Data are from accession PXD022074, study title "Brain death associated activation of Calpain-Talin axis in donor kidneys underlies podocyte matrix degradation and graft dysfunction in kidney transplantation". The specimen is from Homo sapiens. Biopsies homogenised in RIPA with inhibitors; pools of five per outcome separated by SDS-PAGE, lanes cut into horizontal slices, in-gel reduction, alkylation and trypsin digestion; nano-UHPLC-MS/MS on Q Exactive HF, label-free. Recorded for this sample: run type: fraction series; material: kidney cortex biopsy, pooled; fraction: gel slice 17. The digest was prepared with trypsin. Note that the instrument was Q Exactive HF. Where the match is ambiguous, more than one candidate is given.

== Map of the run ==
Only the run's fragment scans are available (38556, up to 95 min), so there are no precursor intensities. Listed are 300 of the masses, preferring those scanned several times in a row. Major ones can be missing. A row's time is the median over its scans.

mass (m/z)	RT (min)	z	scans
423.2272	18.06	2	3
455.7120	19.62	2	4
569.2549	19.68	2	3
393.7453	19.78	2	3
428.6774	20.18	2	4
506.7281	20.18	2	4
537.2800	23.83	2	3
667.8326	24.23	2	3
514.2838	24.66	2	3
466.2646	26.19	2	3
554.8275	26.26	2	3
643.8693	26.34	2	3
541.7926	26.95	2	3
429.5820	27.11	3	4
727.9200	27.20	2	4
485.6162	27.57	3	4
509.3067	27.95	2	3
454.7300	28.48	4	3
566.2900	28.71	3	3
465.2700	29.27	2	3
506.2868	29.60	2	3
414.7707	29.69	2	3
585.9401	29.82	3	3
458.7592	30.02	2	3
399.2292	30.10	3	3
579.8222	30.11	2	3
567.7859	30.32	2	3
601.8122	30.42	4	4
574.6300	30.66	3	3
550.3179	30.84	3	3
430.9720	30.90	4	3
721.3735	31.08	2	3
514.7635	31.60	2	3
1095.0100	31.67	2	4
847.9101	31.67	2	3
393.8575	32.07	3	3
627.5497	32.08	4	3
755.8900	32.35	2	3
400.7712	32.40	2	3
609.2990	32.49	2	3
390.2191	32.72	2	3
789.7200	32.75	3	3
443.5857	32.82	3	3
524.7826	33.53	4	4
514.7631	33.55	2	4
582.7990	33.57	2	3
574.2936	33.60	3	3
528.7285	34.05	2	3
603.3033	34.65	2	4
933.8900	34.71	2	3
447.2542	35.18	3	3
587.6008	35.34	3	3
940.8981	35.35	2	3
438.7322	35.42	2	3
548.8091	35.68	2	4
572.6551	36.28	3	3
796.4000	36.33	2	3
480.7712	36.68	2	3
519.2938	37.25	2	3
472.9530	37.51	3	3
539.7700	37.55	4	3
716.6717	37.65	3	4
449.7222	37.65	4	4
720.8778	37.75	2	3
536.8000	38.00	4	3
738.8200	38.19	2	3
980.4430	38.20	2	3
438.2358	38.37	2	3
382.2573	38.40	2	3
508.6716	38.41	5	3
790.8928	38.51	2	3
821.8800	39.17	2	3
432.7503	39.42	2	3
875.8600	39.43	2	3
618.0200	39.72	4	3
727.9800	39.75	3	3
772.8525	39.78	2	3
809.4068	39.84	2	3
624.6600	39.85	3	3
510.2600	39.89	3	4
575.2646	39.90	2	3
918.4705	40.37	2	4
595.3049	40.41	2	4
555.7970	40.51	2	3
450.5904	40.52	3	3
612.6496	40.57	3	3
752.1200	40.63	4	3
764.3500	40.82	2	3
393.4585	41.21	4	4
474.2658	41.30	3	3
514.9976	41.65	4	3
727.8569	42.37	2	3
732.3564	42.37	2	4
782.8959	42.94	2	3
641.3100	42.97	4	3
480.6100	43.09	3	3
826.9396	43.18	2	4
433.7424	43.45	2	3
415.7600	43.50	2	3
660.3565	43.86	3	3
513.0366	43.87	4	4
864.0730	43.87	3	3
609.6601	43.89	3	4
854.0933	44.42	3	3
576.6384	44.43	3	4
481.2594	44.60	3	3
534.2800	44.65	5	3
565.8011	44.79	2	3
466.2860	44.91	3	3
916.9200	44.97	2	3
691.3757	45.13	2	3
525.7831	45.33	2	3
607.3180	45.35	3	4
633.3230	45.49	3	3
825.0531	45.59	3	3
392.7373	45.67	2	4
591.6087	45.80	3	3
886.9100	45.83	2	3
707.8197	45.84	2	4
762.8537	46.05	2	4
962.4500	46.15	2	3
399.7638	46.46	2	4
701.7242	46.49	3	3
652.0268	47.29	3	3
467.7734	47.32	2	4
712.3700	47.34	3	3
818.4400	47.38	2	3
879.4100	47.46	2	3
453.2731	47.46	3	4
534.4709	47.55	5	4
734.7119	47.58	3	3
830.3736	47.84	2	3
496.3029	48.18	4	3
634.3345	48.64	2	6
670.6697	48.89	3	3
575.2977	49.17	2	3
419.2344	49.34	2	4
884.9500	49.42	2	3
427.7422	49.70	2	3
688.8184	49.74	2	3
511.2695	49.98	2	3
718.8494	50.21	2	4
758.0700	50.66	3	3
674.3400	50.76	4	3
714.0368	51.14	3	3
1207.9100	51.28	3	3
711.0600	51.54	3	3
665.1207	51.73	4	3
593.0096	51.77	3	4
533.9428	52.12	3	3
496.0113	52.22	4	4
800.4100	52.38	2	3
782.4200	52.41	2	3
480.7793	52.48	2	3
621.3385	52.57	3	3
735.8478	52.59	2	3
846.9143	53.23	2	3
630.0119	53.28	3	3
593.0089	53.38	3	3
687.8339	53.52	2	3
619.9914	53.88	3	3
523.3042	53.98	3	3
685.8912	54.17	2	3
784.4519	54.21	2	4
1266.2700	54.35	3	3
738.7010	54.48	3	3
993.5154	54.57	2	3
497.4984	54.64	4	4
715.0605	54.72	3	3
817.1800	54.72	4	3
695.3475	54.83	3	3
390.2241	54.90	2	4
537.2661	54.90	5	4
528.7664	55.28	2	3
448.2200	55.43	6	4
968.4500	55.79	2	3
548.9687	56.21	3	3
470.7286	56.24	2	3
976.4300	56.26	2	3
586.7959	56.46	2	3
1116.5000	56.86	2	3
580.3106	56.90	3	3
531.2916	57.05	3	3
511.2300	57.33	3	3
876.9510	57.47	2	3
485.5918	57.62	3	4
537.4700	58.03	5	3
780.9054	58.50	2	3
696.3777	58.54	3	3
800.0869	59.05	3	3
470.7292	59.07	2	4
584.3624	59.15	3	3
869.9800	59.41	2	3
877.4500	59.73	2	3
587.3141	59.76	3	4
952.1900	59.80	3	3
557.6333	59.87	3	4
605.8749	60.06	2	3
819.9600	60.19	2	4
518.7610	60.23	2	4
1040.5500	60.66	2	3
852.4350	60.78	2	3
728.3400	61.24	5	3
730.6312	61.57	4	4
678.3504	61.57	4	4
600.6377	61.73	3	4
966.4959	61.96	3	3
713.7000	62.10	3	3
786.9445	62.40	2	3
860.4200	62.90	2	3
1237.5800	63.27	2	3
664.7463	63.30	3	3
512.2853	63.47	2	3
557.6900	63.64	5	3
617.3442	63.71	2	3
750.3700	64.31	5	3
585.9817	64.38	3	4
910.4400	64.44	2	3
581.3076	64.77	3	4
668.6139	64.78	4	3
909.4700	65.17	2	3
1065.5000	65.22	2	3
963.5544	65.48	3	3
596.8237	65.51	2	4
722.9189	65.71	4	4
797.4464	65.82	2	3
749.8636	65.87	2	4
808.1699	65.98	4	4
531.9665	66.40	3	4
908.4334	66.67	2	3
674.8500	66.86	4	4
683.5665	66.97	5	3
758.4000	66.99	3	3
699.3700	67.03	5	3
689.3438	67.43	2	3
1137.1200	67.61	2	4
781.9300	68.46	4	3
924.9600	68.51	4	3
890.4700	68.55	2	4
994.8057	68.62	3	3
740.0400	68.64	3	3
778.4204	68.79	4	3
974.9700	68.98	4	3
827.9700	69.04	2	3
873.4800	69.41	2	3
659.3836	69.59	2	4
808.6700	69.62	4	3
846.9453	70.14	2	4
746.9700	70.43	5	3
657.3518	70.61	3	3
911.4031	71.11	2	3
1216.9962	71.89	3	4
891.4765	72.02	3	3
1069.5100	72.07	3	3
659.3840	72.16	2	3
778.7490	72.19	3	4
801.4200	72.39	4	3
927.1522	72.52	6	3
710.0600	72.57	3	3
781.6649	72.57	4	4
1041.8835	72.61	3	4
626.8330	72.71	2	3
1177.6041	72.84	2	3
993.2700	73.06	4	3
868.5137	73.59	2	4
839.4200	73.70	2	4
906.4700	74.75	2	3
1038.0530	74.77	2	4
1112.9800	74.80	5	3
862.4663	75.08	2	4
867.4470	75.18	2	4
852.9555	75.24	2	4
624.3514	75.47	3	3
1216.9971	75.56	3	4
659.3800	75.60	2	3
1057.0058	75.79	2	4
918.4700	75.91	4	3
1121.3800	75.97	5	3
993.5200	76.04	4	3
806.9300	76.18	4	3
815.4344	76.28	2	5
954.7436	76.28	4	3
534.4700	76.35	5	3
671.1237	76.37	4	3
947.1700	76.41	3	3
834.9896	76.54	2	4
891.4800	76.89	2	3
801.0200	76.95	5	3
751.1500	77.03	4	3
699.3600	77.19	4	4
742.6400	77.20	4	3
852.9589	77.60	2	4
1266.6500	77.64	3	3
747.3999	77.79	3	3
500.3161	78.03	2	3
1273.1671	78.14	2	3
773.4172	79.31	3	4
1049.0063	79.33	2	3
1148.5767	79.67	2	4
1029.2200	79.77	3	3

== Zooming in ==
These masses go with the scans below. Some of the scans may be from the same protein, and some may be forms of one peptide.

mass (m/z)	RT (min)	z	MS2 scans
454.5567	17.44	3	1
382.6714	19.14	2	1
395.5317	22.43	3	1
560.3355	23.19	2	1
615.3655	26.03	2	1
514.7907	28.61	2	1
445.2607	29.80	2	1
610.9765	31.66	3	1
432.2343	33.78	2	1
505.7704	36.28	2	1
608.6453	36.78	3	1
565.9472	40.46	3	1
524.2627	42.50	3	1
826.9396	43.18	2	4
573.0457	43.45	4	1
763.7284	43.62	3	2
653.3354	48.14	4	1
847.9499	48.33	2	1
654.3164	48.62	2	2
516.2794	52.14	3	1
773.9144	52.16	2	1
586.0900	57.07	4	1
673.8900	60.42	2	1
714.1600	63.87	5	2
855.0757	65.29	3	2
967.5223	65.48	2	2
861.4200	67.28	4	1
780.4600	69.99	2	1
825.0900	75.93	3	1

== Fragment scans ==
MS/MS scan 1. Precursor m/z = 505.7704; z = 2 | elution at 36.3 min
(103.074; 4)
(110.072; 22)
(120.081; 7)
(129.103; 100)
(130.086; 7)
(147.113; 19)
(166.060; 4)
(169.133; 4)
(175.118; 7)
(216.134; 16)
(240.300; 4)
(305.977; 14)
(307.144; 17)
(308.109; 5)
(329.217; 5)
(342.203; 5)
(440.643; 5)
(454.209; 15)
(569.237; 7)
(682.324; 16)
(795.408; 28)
Peak identities:
* 120.081 = imm. F
* 129.103 = y1-H2O
* 130.086 = y1-NH3
* 147.113 = y1
* 216.134 = b2
* 307.144 = y2
* 308.109 = internal FC[Carbamidomethyl]
* 329.217 = b3
* 342.203 = internal LLD
* 454.209 = y3
* 569.237 = y4
* 682.324 = y5
* 795.408 = y6
Assignment: SKLLDFC[Carbamidomethyl]K
How sure: near certain
Close rivals: none
Source protein: Aldo-keto reductase family 1 member C3 (AKR1C3, P42330) (or a close relative)

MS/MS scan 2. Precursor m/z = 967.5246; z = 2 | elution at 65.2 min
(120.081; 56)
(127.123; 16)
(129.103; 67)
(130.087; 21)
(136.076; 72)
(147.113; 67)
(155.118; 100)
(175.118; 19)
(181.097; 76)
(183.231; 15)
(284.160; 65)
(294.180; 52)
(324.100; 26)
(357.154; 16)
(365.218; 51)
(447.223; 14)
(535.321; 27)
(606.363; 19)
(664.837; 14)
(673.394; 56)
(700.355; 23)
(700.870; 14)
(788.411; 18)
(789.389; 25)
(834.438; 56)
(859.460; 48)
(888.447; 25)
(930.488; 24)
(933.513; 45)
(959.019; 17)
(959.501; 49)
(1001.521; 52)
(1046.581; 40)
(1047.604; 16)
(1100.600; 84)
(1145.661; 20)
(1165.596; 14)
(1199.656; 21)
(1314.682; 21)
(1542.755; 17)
Peak identities:
* 120.081 = imm. F
* 127.123 = a1
* 129.103 = y1-H2O
* 130.087 = y1-NH3
* 136.076 = imm. Y
* 147.113 = y1
* 155.118 = b1
* 284.160 = b2
* 294.180 = y2
* 365.218 = y3
* 447.223 = b3
* 535.321 = y5
* 606.363 = y6
* 664.837 = b12++
* 700.355 = b13++
* 789.389 = b7
* 834.438 = y8
* 888.447 = b8
* 933.513 = y9
* 959.019 = parent-NH3++
* 1001.521 = b9
* 1046.581 = y10
* 1100.600 = b10
* 1145.661 = y11
Assignment: [Delta:H(2)C(2)]-KEYGGLDVLVNNAGIAFK
How sure: likely
Close rivals: none
Source protein: Carbonyl reductase [NADPH] 1 (CBR1, P16152), if the peptide is right

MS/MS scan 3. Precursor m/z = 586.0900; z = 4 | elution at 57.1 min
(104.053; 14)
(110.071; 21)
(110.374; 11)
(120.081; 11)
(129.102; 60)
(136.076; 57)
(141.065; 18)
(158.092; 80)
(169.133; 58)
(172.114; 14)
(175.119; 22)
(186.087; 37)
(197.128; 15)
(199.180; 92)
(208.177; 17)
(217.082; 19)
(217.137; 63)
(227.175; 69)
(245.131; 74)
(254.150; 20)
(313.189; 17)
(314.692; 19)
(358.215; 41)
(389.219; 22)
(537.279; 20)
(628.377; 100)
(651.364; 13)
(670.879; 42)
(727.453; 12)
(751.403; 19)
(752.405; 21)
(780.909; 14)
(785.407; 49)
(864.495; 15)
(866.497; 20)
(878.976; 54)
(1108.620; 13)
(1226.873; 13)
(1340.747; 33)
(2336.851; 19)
Peak identities:
* 104.053 = imm. M
* 136.076 = imm. Y
* 158.092 = y1-NH3
* 169.133 = internal PV-CO
* 175.119 = y1
* 197.128 = internal PV
* 199.180 = a2
* 217.137 = internal LM-CO
* 227.175 = b2
* 245.131 = internal LM
* 254.150 = internal PVG
* 314.692 = y5++
* 358.215 = b3
* 628.377 = y5
* 670.879 = y12++
* 752.405 = y13++
* 878.976 = y16++
* 1340.747 = y12
Assignment: LLMLLPVGYPSKEATVPDLKR at M+1
How sure: very likely
Close rivals: none
Source protein: Iodotyrosine deiodinase 1 (IYD, Q6PHW0)

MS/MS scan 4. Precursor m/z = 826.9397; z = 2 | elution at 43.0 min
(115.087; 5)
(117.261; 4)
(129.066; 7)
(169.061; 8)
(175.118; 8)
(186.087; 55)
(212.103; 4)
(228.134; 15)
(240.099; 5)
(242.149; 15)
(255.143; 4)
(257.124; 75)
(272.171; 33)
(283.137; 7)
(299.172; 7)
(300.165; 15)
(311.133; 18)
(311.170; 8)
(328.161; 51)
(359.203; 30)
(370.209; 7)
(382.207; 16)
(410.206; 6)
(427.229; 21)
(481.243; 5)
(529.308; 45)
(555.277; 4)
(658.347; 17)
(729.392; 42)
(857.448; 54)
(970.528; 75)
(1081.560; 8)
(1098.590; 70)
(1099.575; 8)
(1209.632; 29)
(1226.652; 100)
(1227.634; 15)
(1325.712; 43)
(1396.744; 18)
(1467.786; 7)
Peak identities:
* 169.061 = b2-NH3
* 175.118 = y1
* 186.087 = b2
* 228.134 = internal VQ
* 240.099 = b3-NH3
* 242.149 = internal QL
* 255.143 = y2-NH3
* 257.124 = b3
* 272.171 = y2
* 299.172 = internal AVQ
* 300.165 = a4
* 311.133 = b4-NH3
* 328.161 = b4
* 359.203 = y3
* 370.209 = internal QQL
* 410.206 = b5-NH3
* 427.229 = b5
* 529.308 = y5
* 658.347 = y6
* 729.392 = y7
* 857.448 = y8
* 970.528 = y9
* 1081.560 = y10-NH3
* 1098.590 = y10
* 1209.632 = y11-NH3
* 1226.652 = y11
* 1325.712 = y12
* 1396.744 = y13
* 1467.786 = y14
Assignment: GQAAVQQLQAEGLSPR
How sure: near certain
Close rivals: none
Source protein: Carbonyl reductase [NADPH] 1 (CBR1, P16152) (or a close relative)

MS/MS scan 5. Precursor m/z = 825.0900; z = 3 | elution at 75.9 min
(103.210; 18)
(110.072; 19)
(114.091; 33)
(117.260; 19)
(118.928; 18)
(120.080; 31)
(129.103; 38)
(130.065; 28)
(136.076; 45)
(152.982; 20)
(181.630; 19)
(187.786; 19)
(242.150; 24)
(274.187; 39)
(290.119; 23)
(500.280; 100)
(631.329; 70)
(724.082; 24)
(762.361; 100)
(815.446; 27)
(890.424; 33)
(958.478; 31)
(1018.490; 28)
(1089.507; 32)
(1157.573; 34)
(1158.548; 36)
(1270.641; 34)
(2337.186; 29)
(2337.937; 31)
Peak identities: none made
Assignment: unknown

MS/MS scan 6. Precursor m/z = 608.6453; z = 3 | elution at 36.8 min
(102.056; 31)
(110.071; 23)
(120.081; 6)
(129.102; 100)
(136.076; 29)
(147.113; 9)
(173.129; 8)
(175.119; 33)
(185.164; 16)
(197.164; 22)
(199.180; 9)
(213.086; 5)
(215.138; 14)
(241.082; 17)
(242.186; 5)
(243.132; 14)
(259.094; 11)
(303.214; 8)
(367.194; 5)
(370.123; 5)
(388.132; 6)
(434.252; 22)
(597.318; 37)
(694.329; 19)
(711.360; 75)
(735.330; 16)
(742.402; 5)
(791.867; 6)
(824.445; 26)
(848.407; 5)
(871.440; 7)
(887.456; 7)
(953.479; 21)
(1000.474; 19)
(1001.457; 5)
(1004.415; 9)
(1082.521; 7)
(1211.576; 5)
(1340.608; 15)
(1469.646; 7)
Peak identities:
* 102.056 = imm. E
* 136.076 = imm. Y
* 175.119 = y1
* 215.138 = internal IE-CO
* 241.082 = internal EE-H2O
* 242.186 = b2
* 243.132 = internal IE
* 259.094 = internal EE
* 303.214 = y2
* 370.123 = internal EEE-H2O
* 388.132 = internal EEE
* 434.252 = y3
* 597.318 = y4
* 694.329 = y5-NH3
* 711.360 = y5
* 735.330 = y11++
* 742.402 = b6
* 791.867 = y12++
* 824.445 = y6
* 848.407 = y13++
* 871.440 = b7
* 953.479 = y7
* 1000.474 = b8
* 1082.521 = y8
* 1211.576 = y9
* 1340.608 = y10
* 1469.646 = y11
Assignment: KIIEEEEEINYMKR
How sure: near certain
Close rivals: none
Source protein: Iodotyrosine deiodinase 1 (IYD, Q6PHW0)

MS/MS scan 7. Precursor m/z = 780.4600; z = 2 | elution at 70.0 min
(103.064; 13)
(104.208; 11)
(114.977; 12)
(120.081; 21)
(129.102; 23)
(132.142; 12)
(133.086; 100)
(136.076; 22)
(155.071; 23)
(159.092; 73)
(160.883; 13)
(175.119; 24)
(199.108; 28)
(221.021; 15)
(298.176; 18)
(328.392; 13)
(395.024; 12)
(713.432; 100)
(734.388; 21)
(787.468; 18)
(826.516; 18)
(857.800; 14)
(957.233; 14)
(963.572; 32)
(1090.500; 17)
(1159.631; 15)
Peak identities:
* 159.092 = imm. W
* 175.119 = y1
* 199.108 = b2
* 298.176 = b3
* 713.432 = y6
* 826.516 = y7
* 963.572 = y8
Assignment: [Delta:H(2)C(2)]-TAVWLHIPILQSR
How sure: likely
Close rivals: none
Source protein: Nucleoside diphosphate-linked moiety X motif 6 (NUDT6, P53370), if the peptide is right

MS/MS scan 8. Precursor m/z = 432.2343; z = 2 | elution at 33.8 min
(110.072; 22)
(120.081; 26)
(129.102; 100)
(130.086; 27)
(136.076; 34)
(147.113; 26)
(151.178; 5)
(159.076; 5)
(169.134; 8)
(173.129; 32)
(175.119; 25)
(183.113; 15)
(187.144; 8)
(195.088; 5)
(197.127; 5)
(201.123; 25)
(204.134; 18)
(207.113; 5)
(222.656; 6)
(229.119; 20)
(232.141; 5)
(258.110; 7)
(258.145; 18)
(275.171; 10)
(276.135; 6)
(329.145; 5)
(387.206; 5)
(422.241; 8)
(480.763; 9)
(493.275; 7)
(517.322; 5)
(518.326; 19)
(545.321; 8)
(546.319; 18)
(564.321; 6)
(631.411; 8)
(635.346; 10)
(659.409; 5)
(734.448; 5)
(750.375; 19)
Peak identities:
* 120.081 = imm. F
* 129.102 = y1-H2O
* 130.086 = y1-NH3
* 147.113 = y1
* 201.123 = a2
* 229.119 = b2
* 258.110 = internal DAA
* 258.145 = y2-NH3
* 275.171 = y2
* 329.145 = internal DAAA
* 422.241 = y3
* 493.275 = y4
* 564.321 = y5
* 635.346 = y6
* 750.375 = y7
Assignment: LDAAAFQK
How sure: near certain
Close rivals: none
Source protein: Nucleoside diphosphate-linked moiety X motif 6 (NUDT6, P53370)

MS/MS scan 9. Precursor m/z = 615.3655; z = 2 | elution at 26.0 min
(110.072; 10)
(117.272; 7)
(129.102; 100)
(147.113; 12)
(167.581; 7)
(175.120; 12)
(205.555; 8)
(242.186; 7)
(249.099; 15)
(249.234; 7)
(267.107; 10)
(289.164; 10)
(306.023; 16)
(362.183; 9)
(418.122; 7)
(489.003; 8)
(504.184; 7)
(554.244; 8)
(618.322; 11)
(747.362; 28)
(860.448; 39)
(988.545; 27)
Peak identities:
* 175.120 = y1
* 242.186 = b2
* 289.164 = y2
* 618.322 = y5
* 747.362 = y6
* 860.448 = y7
* 988.545 = y8
Assignment: LKKLELSENR
How sure: near certain
Close rivals: none
Source protein: Acidic leucine-rich nuclear phosphoprotein 32 family member B (ANP32B, Q92688)

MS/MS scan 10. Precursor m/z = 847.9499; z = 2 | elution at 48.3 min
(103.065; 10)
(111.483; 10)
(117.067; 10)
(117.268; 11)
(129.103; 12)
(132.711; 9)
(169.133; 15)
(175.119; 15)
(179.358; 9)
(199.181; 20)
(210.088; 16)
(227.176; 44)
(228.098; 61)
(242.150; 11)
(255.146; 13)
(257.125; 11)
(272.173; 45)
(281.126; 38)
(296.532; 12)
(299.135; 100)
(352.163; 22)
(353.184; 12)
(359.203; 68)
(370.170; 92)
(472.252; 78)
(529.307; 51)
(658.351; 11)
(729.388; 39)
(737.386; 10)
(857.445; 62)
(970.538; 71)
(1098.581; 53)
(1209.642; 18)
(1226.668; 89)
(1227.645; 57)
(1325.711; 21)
Compared with scan 4, the neutral mass is about 42.02 Da heavier. Recurring here: that scan's y5, y6, y7, y8, y9, y10, y11 and y12.
Peak identities:
* 175.119 = y1
* 210.088 = b2-H2O
* 228.098 = b2
* 242.150 = internal QL
* 255.146 = y2-NH3
* 257.125 = internal QQ
* 272.173 = y2
* 281.126 = b3-H2O
* 299.135 = b3
* 352.163 = b4-H2O
* 359.203 = y3
* 370.170 = b4
* 529.307 = y5
* 658.351 = y6
* 729.388 = y7
* 857.445 = y8
* 970.538 = y9
* 1098.581 = y10
* 1226.668 = y11
* 1325.711 = y12
Assignment: [Acetyl]-GQAAVQQLQAEGLSPR
How sure: likely
Close rivals: none
Source protein: Carbonyl reductase [NADPH] 1 (CBR1, P16152) (or a close relative), if the peptide is right

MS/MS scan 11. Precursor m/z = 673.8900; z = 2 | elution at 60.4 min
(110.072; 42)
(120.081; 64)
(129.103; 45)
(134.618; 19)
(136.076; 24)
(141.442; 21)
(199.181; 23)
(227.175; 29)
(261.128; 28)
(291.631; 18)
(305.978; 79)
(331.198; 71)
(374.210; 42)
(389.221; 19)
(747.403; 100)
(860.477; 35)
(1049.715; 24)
Peak identities:
* 129.103 = y1-H2O
* 136.076 = imm. Y
* 199.181 = a2
* 227.175 = b2
* 261.128 = internal LM[Oxidation]
* 331.198 = y3
* 374.210 = b3
* 747.403 = y7
* 860.477 = y8
Assignment: LLM[Oxidation]LLPVGYPSK
How sure: very likely
Close rivals: none
Source protein: Iodotyrosine deiodinase 1 (IYD, Q6PHW0)

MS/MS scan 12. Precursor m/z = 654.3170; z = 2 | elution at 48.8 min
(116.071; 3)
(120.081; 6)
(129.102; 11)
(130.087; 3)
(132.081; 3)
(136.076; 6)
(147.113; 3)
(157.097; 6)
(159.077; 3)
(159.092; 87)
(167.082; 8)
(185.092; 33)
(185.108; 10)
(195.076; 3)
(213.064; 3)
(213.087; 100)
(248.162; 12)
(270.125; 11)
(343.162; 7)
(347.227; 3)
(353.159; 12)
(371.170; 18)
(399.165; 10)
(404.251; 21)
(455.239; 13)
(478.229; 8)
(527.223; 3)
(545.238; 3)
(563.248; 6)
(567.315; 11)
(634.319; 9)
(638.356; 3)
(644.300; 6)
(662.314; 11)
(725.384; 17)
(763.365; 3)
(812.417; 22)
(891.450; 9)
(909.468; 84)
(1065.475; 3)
Peak identities:
* 129.102 = y1-H2O
* 130.087 = y1-NH3
* 136.076 = imm. Y
* 147.113 = y1
* 157.097 = internal GV
* 159.077 = internal SA
* 159.092 = imm. W
* 185.092 = a2
* 195.076 = b2-H2O
* 213.087 = b2
* 248.162 = y2
* 343.162 = internal PSSA
* 347.227 = y3
* 371.170 = a3
* 399.165 = b3
* 404.251 = y4
* 455.239 = y9++
* 563.248 = internal PSSAYG
* 567.315 = y5
* 638.356 = y6
* 725.384 = y7
* 812.417 = y8
* 909.468 = y9
Assignment: [Delta:H(2)C(2)]-EGWPSSAYGVTK
How sure: very likely
Close rivals: none
Source protein: Carbonyl reductase [NADPH] 1 (CBR1, P16152)

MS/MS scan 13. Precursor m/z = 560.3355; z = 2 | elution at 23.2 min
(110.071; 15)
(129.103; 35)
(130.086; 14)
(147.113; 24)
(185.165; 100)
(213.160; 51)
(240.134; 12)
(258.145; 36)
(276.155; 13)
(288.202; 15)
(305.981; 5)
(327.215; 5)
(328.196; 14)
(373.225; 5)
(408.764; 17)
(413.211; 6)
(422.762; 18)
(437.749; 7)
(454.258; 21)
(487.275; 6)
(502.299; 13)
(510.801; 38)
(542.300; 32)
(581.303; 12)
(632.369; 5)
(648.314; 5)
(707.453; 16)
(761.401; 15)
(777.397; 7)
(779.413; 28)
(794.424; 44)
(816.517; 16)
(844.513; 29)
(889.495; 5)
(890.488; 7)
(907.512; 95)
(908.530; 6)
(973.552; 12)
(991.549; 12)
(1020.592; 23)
Peak identities:
* 110.071 = imm. H
* 129.103 = y1-H2O
* 130.086 = y1-NH3
* 147.113 = y1
* 185.165 = a2
* 213.160 = b2
* 258.145 = y2-H2O
* 276.155 = y2
* 327.215 = internal LGR
* 413.211 = y3
* 422.762 = b8++
* 454.258 = y8++
* 510.801 = y9++
* 581.303 = y5
* 707.453 = b7
* 777.397 = y7-NH3
* 794.424 = y7
* 816.517 = a8
* 844.513 = b8
* 889.495 = y8-H2O
* 890.488 = y8-NH3
* 907.512 = y8
* 973.552 = b9
* 1020.592 = y9
Assignment: VLLGRPAHEK
How sure: near certain
Close rivals: none
Source protein: Iodotyrosine deiodinase 1 (IYD, Q6PHW0)

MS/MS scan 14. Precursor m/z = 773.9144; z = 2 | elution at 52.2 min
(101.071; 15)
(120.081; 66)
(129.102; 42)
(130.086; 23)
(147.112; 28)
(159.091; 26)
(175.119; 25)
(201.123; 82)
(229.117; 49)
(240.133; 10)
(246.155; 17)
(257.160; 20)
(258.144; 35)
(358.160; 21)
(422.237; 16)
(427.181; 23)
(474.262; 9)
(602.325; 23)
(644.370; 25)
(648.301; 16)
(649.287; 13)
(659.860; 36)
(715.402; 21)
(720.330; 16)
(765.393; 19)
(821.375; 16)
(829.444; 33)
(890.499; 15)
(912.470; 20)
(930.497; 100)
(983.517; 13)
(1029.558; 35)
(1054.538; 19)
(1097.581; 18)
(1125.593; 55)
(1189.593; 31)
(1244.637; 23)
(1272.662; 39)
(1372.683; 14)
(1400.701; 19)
Relative to scan 8, this peptide measures about 683.36 Da heavier. Recurring here: scan 8's b2, y1 and y3.
Peak identities:
* 101.071 = imm. Q
* 120.081 = imm. F
* 129.102 = y1-H2O
* 130.086 = y1-NH3
* 147.112 = y1
* 201.123 = a2
* 229.117 = b2
* 257.160 = y2-H2O
* 258.144 = y2-NH3
* 422.237 = y3
* 659.860 = y12++
* 765.393 = parent-NH3++
* 912.470 = b8
* 983.517 = b9
* 1054.538 = b10
* 1125.593 = b11
* 1272.662 = b12
* 1400.701 = b13
Assignment: LDALDRLDAAAFQK
How sure: near certain
Close rivals: none
Source protein: Nucleoside diphosphate-linked moiety X motif 6 (NUDT6, P53370)
Apparently also in the isolation window: DLEC[Carbamidomethyl]VTNLQEVAR, 2+, precursor 773.88. Ions: y1 175.119, y2 246.155, b3 358.160, y4 474.262, y5 602.325, y6 715.402, y7 829.444, y8 930.497, y9 1029.558, y10 1189.593

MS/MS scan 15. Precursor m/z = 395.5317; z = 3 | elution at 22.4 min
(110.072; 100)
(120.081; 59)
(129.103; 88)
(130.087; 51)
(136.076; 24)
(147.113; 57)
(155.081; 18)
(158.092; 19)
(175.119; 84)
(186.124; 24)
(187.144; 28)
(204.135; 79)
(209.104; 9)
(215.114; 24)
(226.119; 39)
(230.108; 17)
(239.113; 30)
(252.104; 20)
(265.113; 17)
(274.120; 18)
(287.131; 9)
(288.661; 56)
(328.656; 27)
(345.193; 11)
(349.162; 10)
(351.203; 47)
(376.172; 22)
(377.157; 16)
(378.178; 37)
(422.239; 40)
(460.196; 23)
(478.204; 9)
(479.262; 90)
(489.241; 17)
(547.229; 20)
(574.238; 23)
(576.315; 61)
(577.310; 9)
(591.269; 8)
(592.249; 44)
Peak identities:
* 110.072 = imm. H
* 120.081 = imm. F
* 129.103 = y1-H2O
* 130.087 = y1-NH3
* 147.113 = y1
* 155.081 = internal PG
* 186.124 = y2-H2O
* 204.135 = y2
* 226.119 = internal PGA
* 239.113 = b2-H2O
* 288.661 = y6++
* 351.203 = y3
* 376.172 = b3-H2O
* 377.157 = b3-NH3
* 422.239 = y4
* 478.204 = b4-NH3
* 479.262 = y5
* 576.315 = y6
* 591.269 = b5-H2O
* 592.249 = b5-NH3
Assignment: QQHTNPGAFGK
How sure: near certain
Close rivals: none
Source protein: Nucleoside diphosphate-linked moiety X motif 6 (NUDT6, P53370)

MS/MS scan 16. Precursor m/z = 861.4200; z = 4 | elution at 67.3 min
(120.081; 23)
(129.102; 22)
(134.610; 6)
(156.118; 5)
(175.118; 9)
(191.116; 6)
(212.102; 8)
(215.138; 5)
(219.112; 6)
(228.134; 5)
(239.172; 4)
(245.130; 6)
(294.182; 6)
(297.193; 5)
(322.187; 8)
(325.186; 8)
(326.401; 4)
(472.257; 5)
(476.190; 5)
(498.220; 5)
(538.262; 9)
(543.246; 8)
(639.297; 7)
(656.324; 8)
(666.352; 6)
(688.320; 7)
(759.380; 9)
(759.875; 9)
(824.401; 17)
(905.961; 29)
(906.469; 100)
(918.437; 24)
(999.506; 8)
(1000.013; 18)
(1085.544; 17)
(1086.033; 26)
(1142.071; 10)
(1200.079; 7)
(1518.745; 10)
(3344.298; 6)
Peak identities:
* 120.081 = imm. F
* 175.118 = y1
* 212.102 = internal PGG
* 228.134 = internal GGL
* 245.130 = b2
* 322.187 = y2
* 325.186 = internal PGGL
* 472.257 = b5
* 538.262 = y4
* 666.352 = y5
* 688.320 = b7
* 918.437 = y24+++
* 999.506 = y17++
* 1000.013 = y17++ 13C
* 1085.544 = y19++
* 1142.071 = y20++
Assignment: FPGGLSEPEEDIGDTAVREVFEETGIKSEFR at M+2
How sure: very likely
Close rivals: none
Source protein: Nucleoside diphosphate-linked moiety X motif 6 (NUDT6, P53370)

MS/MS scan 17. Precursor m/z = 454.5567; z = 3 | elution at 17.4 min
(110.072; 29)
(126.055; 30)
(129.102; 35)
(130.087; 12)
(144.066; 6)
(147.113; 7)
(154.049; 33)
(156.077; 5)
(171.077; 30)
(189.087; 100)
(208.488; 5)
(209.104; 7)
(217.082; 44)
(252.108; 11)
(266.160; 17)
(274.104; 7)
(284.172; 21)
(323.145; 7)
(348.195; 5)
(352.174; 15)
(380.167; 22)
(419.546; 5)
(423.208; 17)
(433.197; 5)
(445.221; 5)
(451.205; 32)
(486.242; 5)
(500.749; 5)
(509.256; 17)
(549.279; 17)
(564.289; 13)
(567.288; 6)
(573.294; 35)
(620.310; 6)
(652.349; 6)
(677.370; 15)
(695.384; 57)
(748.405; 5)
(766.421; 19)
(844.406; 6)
Peak identities:
* 110.072 = imm. H
* 129.102 = y1-H2O
* 130.087 = y1-NH3
* 147.113 = y1
* 189.087 = a2
* 209.104 = internal HA
* 217.082 = b2
* 252.108 = internal GGH
* 266.160 = y2-H2O
* 274.104 = b3
* 284.172 = y2
* 323.145 = internal AGGH
* 348.195 = y6++
* 500.749 = y10-NH3++
* 549.279 = internal PGKEH
* 564.289 = y12-H2O++
* 573.294 = y12++
* 677.370 = y6-H2O
* 695.384 = y6
* 748.405 = y7-H2O
* 766.421 = y7
Assignment: SEGAGGHAPGKEHK
How sure: near certain
Close rivals: none
Source protein: 5'-AMP-activated protein kinase subunit beta-2 (PRKAB2, O43741)

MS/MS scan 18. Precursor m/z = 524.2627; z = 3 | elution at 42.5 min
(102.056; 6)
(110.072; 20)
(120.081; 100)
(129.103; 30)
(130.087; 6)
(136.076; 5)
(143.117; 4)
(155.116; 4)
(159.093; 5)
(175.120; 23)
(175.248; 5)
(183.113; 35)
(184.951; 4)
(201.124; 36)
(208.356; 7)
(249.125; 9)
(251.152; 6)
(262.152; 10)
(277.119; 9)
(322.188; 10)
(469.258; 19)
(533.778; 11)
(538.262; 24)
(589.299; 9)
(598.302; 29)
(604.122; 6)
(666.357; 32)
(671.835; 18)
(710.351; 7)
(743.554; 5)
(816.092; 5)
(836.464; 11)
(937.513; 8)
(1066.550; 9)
Peak identities:
* 102.056 = a1
* 120.081 = imm. F
* 175.120 = y1
* 201.124 = a2
* 249.125 = internal FE-CO
* 277.119 = internal FE
* 322.188 = y2
* 469.258 = y8++
* 533.778 = y9++
* 538.262 = y4
* 589.299 = y10-H2O++
* 598.302 = y10++
* 666.357 = y5
* 671.835 = y11++
* 836.464 = y7
* 937.513 = y8
* 1066.550 = y9
Assignment: EVFEETGIKSEFR
How sure: near certain
Close rivals: none
Source protein: Nucleoside diphosphate-linked moiety X motif 6 (NUDT6, P53370)

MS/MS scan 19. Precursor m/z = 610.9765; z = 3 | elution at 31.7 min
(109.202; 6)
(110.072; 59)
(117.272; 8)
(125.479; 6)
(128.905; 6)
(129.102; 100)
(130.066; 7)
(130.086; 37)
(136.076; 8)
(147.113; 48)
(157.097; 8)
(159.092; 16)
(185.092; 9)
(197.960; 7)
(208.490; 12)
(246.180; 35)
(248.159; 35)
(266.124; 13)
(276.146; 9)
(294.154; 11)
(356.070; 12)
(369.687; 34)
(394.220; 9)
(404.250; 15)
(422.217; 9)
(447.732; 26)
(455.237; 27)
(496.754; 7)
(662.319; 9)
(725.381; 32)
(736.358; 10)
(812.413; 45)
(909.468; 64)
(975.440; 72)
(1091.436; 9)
Against scan 12, the neutral mass is about 523.29 Da heavier. The peaks in common include scan 12's y1, y2, y4, y7, y8, y9 and y9++.
Peak identities:
* 110.072 = imm. H
* 129.102 = a2
* 130.086 = y1-NH3
* 136.076 = imm. Y
* 147.113 = y1
* 157.097 = b2
* 159.092 = imm. W
* 185.092 = internal PS
* 248.159 = y2
* 266.124 = internal HQ
* 276.146 = b3-H2O
* 294.154 = b3
* 394.220 = a4
* 404.250 = y4
* 422.217 = b4
* 455.237 = y9++
* 662.319 = b6-NH3
* 725.381 = y7
* 812.413 = y8
* 909.468 = y9
Assignment: GVHQKEGWPSSAYGVTK
How sure: near certain
Close rivals: none
Source protein: Carbonyl reductase [NADPH] 1 (CBR1, P16152)

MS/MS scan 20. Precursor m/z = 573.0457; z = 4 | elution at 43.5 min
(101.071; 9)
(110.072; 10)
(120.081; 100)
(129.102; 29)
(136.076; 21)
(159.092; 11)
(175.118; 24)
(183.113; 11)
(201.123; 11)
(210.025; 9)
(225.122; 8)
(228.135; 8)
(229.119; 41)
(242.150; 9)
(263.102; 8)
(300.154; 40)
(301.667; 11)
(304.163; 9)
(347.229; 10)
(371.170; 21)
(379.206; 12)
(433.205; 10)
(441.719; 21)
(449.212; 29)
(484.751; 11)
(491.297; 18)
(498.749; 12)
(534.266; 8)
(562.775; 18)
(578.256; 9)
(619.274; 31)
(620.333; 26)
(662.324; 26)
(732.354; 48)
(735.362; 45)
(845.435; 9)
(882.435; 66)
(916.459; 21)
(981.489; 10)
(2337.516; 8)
Peak identities:
* 101.071 = imm. Q
* 110.072 = imm. H
* 120.081 = imm. F
* 129.102 = y1-H2O
* 136.076 = imm. Y
* 228.135 = internal QV
* 263.102 = internal FD
* 301.667 = y5-H2O++
* 433.205 = y7-NH3++
* 441.719 = y7++
* 491.297 = y4
* 620.333 = y5
* 735.362 = y6
* 882.435 = y7
* 981.489 = y8
Assignment: LPGYASHQVGVAGAVFDESTRK
How sure: toss-up
Close rivals: none
Source protein: Nucleoside diphosphate-linked moiety X motif 6 (NUDT6, P53370), if the peptide is right

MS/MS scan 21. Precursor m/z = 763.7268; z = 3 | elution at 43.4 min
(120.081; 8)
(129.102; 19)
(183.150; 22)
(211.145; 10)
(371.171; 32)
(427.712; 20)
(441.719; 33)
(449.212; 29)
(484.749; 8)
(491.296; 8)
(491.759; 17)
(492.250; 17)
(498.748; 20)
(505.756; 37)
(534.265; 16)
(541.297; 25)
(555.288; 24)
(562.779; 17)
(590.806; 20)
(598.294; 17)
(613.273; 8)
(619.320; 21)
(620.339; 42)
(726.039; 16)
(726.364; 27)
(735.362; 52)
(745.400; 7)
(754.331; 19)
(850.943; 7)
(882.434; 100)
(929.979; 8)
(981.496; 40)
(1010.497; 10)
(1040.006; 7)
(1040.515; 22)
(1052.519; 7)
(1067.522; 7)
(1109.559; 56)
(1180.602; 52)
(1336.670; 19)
Peak identities:
* 120.081 = imm. F
* 129.102 = y1-H2O
* 183.150 = a2
* 211.145 = b2
* 427.712 = b8++
* 441.719 = y7++
* 491.296 = y4
* 505.756 = b10++
* 555.288 = b11++
* 590.806 = b12++
* 613.273 = internal PGYASH
* 619.320 = b13++
* 620.339 = y5
* 726.364 = b7
* 735.362 = y6
* 850.943 = y16++
* 882.434 = y7
* 929.979 = y18++
* 981.496 = y8
* 1010.497 = b10
* 1040.006 = y20++
* 1052.519 = y9
* 1109.559 = b11
* 1180.602 = b12
* 1336.670 = y13
Assignment: LPGYASHQVGVAGAVFDESTRK
How sure: near certain
Close rivals: none
Source protein: Nucleoside diphosphate-linked moiety X motif 6 (NUDT6, P53370)

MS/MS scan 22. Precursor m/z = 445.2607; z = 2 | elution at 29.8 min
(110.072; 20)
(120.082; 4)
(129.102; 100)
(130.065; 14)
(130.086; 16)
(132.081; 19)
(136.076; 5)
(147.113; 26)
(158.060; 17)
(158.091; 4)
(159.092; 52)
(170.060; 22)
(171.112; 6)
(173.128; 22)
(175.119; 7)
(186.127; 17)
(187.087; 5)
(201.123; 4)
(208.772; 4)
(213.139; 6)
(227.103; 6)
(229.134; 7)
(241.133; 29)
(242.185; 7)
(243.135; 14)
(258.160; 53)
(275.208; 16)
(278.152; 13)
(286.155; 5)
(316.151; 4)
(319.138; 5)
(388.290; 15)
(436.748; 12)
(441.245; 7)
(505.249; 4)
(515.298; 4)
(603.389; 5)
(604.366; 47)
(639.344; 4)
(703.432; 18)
Peak identities:
* 129.102 = y1-H2O
* 130.086 = y1-NH3
* 147.113 = y1
* 159.092 = imm. W
* 173.128 = internal VT-CO
* 201.123 = internal VT
* 242.185 = internal LK
* 258.160 = a2
* 275.208 = y2
* 286.155 = b2
* 316.151 = internal VTD
* 388.290 = y3
* 436.748 = parent-NH3++
* 604.366 = y5
* 703.432 = y6
Assignment: WVTDLKK
How sure: near certain
Close rivals: none
Source protein: Iodotyrosine deiodinase 1 (IYD, Q6PHW0)

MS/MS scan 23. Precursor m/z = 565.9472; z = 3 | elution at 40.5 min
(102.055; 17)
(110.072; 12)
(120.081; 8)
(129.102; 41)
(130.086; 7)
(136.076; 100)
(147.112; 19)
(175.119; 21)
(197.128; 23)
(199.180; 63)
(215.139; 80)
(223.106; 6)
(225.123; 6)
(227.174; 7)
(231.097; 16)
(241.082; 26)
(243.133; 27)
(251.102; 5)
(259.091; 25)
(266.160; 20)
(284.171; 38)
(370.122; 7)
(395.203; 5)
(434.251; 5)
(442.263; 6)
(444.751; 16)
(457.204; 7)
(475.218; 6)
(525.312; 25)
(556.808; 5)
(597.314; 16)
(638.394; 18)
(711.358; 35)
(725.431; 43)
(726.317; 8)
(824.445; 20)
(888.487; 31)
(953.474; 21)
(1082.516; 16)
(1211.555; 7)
Against scan 6, the neutral mass is about 128.09 Da lighter. Shared peaks include that scan's y1, y3, y4, y5, y6, y7, y8 and y9.
Peak identities:
* 102.055 = imm. E
* 136.076 = imm. Y
* 175.119 = y1
* 199.180 = a2
* 227.174 = b2
* 434.251 = y3
* 597.314 = y4
* 711.358 = y5
* 726.317 = y11-H2O++
* 824.445 = y6
* 953.474 = y7
* 1082.516 = y8
* 1211.555 = y9
Assignment: IIEEEEEINYMKR
How sure: near certain
Close rivals: none
Source protein: Iodotyrosine deiodinase 1 (IYD, Q6PHW0)
Apparently also in the isolation window: ELYSILQHK, 2+, precursor 565.81. Ions: y1 147.112, b2 243.133, y2 284.171, y4 525.312, y5 638.394, y6 725.431, y7 888.487

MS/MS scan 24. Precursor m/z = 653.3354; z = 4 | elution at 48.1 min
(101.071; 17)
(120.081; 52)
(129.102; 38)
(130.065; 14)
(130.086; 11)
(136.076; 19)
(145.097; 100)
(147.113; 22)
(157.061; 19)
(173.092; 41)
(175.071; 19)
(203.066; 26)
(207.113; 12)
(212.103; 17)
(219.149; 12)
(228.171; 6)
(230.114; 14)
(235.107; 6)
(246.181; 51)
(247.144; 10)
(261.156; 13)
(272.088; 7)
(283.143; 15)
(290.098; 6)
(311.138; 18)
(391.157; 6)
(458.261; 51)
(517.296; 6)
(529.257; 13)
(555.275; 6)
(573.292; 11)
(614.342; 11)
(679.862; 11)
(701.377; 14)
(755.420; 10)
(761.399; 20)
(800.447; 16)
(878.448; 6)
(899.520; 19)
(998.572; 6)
Peak identities:
* 120.081 = imm. F
* 129.102 = y1-H2O
* 130.086 = y1-NH3
* 145.097 = a2
* 147.113 = y1
* 173.092 = b2
* 212.103 = b3-H2O
* 219.149 = internal FV-CO
* 228.171 = y2-H2O
* 230.114 = b3
* 246.181 = y2
* 247.144 = internal FV
* 458.261 = y4
* 555.275 = y5-H2O
* 573.292 = y5
* 701.377 = y6
* 800.447 = y7
* 899.520 = y8
Assignment: TAGTAPSGAHTEPWTFVVVKDPDVK
How sure: very likely
Close rivals: none
Source protein: Iodotyrosine deiodinase 1 (IYD, Q6PHW0)

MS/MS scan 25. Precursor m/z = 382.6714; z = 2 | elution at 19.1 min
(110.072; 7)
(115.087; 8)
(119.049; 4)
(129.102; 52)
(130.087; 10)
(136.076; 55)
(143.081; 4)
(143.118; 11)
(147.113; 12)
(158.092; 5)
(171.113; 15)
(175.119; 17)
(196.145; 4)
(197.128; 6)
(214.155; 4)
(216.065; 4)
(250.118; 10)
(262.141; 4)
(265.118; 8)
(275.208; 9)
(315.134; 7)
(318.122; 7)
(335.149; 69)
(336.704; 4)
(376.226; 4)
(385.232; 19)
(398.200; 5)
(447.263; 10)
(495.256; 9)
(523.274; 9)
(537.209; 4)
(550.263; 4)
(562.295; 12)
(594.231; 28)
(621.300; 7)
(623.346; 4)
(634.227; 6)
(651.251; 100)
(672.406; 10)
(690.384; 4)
Peak identities:
* 143.118 = a2
* 158.092 = y1-NH3
* 171.113 = b2
* 175.119 = y1
* 318.122 = y2-NH3
* 335.149 = y2
* 537.209 = y4
* 594.231 = y5
* 634.227 = y6-NH3
* 651.251 = y6
Assignment: LGGSDC[Carbamidomethyl]R
How sure: near certain
Close rivals: none
Source protein: Aldo-keto reductase family 7 member A3 (AKR7A3, O95154)

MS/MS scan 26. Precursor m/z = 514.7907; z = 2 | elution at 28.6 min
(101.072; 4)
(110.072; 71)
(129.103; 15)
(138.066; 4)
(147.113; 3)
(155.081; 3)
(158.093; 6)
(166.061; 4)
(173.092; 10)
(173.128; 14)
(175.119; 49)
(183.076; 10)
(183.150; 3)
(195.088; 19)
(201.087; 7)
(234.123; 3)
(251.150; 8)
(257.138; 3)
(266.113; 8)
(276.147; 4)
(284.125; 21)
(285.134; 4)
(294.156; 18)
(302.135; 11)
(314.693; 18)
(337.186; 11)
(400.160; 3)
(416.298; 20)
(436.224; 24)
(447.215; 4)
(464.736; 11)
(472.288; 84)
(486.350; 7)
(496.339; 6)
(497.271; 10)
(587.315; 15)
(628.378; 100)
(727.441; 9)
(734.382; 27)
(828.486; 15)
Peak identities:
* 158.093 = y1-NH3
* 173.092 = a2
* 175.119 = y1
* 183.076 = b2-H2O
* 201.087 = b2
* 284.125 = b3-H2O
* 302.135 = b3
* 314.693 = y5++
* 416.298 = y3
* 628.378 = y5
* 727.441 = y6
Assignment: EATVPDLKR
How sure: near certain
Close rivals: none
Source protein: Iodotyrosine deiodinase 1 (IYD, Q6PHW0)

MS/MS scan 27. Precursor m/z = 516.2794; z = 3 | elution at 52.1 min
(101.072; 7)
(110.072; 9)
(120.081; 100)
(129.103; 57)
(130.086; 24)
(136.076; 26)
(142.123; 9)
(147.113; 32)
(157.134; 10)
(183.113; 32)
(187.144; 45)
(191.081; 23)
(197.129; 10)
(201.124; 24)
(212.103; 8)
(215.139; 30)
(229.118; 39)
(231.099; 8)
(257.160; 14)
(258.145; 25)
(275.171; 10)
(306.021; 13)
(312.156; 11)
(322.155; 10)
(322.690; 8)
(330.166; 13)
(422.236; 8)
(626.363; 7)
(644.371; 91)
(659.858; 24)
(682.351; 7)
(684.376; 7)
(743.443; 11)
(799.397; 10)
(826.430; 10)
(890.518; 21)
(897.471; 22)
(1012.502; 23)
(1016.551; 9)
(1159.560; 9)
Same neutral mass as scan 14, in a different charge state and at about the same time. The peaks in common include that scan's b2, y1, y3 and y12++.
Peak identities:
* 101.072 = imm. Q
* 120.081 = imm. F
* 129.103 = y1-H2O
* 130.086 = y1-NH3
* 147.113 = y1
* 201.124 = a2
* 229.118 = b2
* 257.160 = y2-H2O
* 258.145 = y2-NH3
* 275.171 = y2
* 422.236 = y3
* 659.858 = y12++
* 684.376 = b6
Assignment: LDALDRLDAAAFQK
How sure: very likely
Close rivals: none
Source protein: Nucleoside diphosphate-linked moiety X motif 6 (NUDT6, P53370)

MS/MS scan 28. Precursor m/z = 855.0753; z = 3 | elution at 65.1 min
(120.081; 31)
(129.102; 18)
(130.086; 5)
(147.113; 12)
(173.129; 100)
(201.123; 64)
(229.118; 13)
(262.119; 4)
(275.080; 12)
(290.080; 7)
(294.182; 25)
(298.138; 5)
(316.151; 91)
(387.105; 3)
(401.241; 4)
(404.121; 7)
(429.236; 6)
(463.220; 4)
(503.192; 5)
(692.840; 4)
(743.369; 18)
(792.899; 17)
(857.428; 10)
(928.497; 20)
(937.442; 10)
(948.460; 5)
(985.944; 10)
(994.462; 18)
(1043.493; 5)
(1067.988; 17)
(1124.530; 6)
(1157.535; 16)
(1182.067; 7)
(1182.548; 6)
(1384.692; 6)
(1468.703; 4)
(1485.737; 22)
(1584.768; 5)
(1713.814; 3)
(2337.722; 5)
Peak identities:
* 120.081 = imm. F
* 129.102 = y1-H2O
* 130.086 = y1-NH3
* 147.113 = y1
* 173.129 = a2
* 201.123 = b2
* 229.118 = internal LD
* 262.119 = internal FN
* 275.080 = internal NC[Carbamidomethyl]
* 290.080 = internal C[Carbamidomethyl]E
* 294.182 = y2
* 298.138 = b3-H2O
* 316.151 = b3
* 401.241 = a4
* 404.121 = internal NC[Carbamidomethyl]E
* 429.236 = b4
* 463.220 = internal ESVF
* 503.192 = internal NC[Carbamidomethyl]EV
* 692.840 = y11++
* 743.369 = y12++
* 792.899 = y13++
* 857.428 = y14++
* 928.497 = y7
* 937.442 = y15++
* 985.944 = y16-NH3++
* 994.462 = y16++
* 1067.988 = y17++
* 1124.530 = y18++
* 1182.067 = y19++
* 1384.692 = y11
* 1468.703 = y12-NH3
* 1485.737 = y12
* 1713.814 = y14
Assignment: SLDLFNC[Carbamidomethyl]EVTNLNDYRESVFK
How sure: near certain
Close rivals: none
Source protein: Acidic leucine-rich nuclear phosphoprotein 32 family member B (ANP32B, Q92688)

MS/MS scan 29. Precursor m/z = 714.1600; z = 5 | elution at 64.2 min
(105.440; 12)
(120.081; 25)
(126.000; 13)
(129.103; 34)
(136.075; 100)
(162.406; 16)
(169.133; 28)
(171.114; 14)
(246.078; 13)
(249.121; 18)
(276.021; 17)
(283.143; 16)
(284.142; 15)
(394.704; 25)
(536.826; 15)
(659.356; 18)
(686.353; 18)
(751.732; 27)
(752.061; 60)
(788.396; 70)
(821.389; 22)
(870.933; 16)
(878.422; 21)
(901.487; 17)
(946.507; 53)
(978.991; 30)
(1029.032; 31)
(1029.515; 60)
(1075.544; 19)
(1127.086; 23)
Peak identities:
* 120.081 = imm. F
* 136.075 = imm. Y
* 394.704 = y7++
* 788.396 = y7
* 901.487 = y8
* 1075.544 = y10
Assignment: APPPNSPPALVSSSFSPTSM[Oxidation]SAYSLSSLNMGTLPR at M+2
How sure: long shot
Close rivals: none
Source protein: Glutamate receptor-interacting protein 1 (GRIP1, Q9Y3R0), if the peptide is right

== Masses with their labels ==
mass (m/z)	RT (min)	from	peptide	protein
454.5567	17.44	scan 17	SEGAGGHAPGKEHK	PRKAB2
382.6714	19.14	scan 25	LGGSDC[Carbamidomethyl]R	AKR7A3
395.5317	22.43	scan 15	QQHTNPGAFGK	NUDT6
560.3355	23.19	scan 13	VLLGRPAHEK	IYD
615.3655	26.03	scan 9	LKKLELSENR	ANP32B
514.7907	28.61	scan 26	EATVPDLKR	IYD
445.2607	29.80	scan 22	WVTDLKK	IYD
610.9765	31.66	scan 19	GVHQKEGWPSSAYGVTK	CBR1
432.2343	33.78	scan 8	LDAAAFQK	NUDT6
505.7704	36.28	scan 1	SKLLDFC[Carbamidomethyl]K	AKR1C3 (or a close relative)
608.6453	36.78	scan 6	KIIEEEEEINYMKR	IYD
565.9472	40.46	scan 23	IIEEEEEINYMKR	IYD
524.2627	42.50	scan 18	EVFEETGIKSEFR	NUDT6
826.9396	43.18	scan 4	GQAAVQQLQAEGLSPR	CBR1 (or a close relative)
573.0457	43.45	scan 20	LPGYASHQVGVAGAVFDESTRK (uncertain)	NUDT6, if the peptide is right
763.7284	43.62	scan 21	LPGYASHQVGVAGAVFDESTRK	NUDT6
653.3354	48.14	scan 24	TAGTAPSGAHTEPWTFVVVKDPDVK	IYD
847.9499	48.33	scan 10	[Acetyl]-GQAAVQQLQAEGLSPR (uncertain)	CBR1 (or a close relative), if the peptide is right
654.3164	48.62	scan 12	[Delta:H(2)C(2)]-EGWPSSAYGVTK	CBR1
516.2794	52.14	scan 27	LDALDRLDAAAFQK	NUDT6
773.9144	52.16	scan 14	LDALDRLDAAAFQK	NUDT6
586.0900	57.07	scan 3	LLMLLPVGYPSKEATVPDLKR at M+1	IYD
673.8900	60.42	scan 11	LLM[Oxidation]LLPVGYPSK	IYD
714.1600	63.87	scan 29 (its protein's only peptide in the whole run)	APPPNSPPALVSSSFSPTSM[Oxidation]SAYSLSSLNMGTLPR at M+2 (only a guess)	GRIP1, if the peptide is right (rests on one peptide)
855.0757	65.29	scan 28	SLDLFNC[Carbamidomethyl]EVTNLNDYRESVFK	ANP32B
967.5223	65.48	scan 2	[Delta:H(2)C(2)]-KEYGGLDVLVNNAGIAFK (uncertain)	CBR1, if the peptide is right
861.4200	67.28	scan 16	FPGGLSEPEEDIGDTAVREVFEETGIKSEFR at M+2	NUDT6
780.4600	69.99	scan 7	[Delta:H(2)C(2)]-TAVWLHIPILQSR (uncertain)	NUDT6, if the peptide is right
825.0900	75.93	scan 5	unknown	-

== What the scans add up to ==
- Scans 3, 6, 11, 13, 22, 23, 24 and 26: 8 peptides of Iodotyrosine deiodinase 1 (IYD, Q6PHW0). These scans cover residues 122-146, 151-164, 169-175 and 249-279 of its 289 residues.
- Scans 4, 12 and 19: 3 peptides of Carbonyl reductase [NADPH] 1 (CBR1, P16152). These scans cover residues 43-58 and 182-198 of its 277 residues. 1 of the peptides could also come from a close relative. Scans 2 and 10 may belong here too.
- Scans 8, 14, 15, 16, 18, 21 and 27: 6 peptides of Nucleoside diphosphate-linked moiety X motif 6 (NUDT6, P53370). These scans cover residues 63-76, 136-157, 173-203 and 210-220 of its 316 residues. Scans 7 and 20 may belong here too.
- Scans 9 and 28: 2 peptides of Acidic leucine-rich nuclear phosphoprotein 32 family member B (ANP32B, Q92688). These scans cover residues 66-75 and 117-137 of its 251 residues.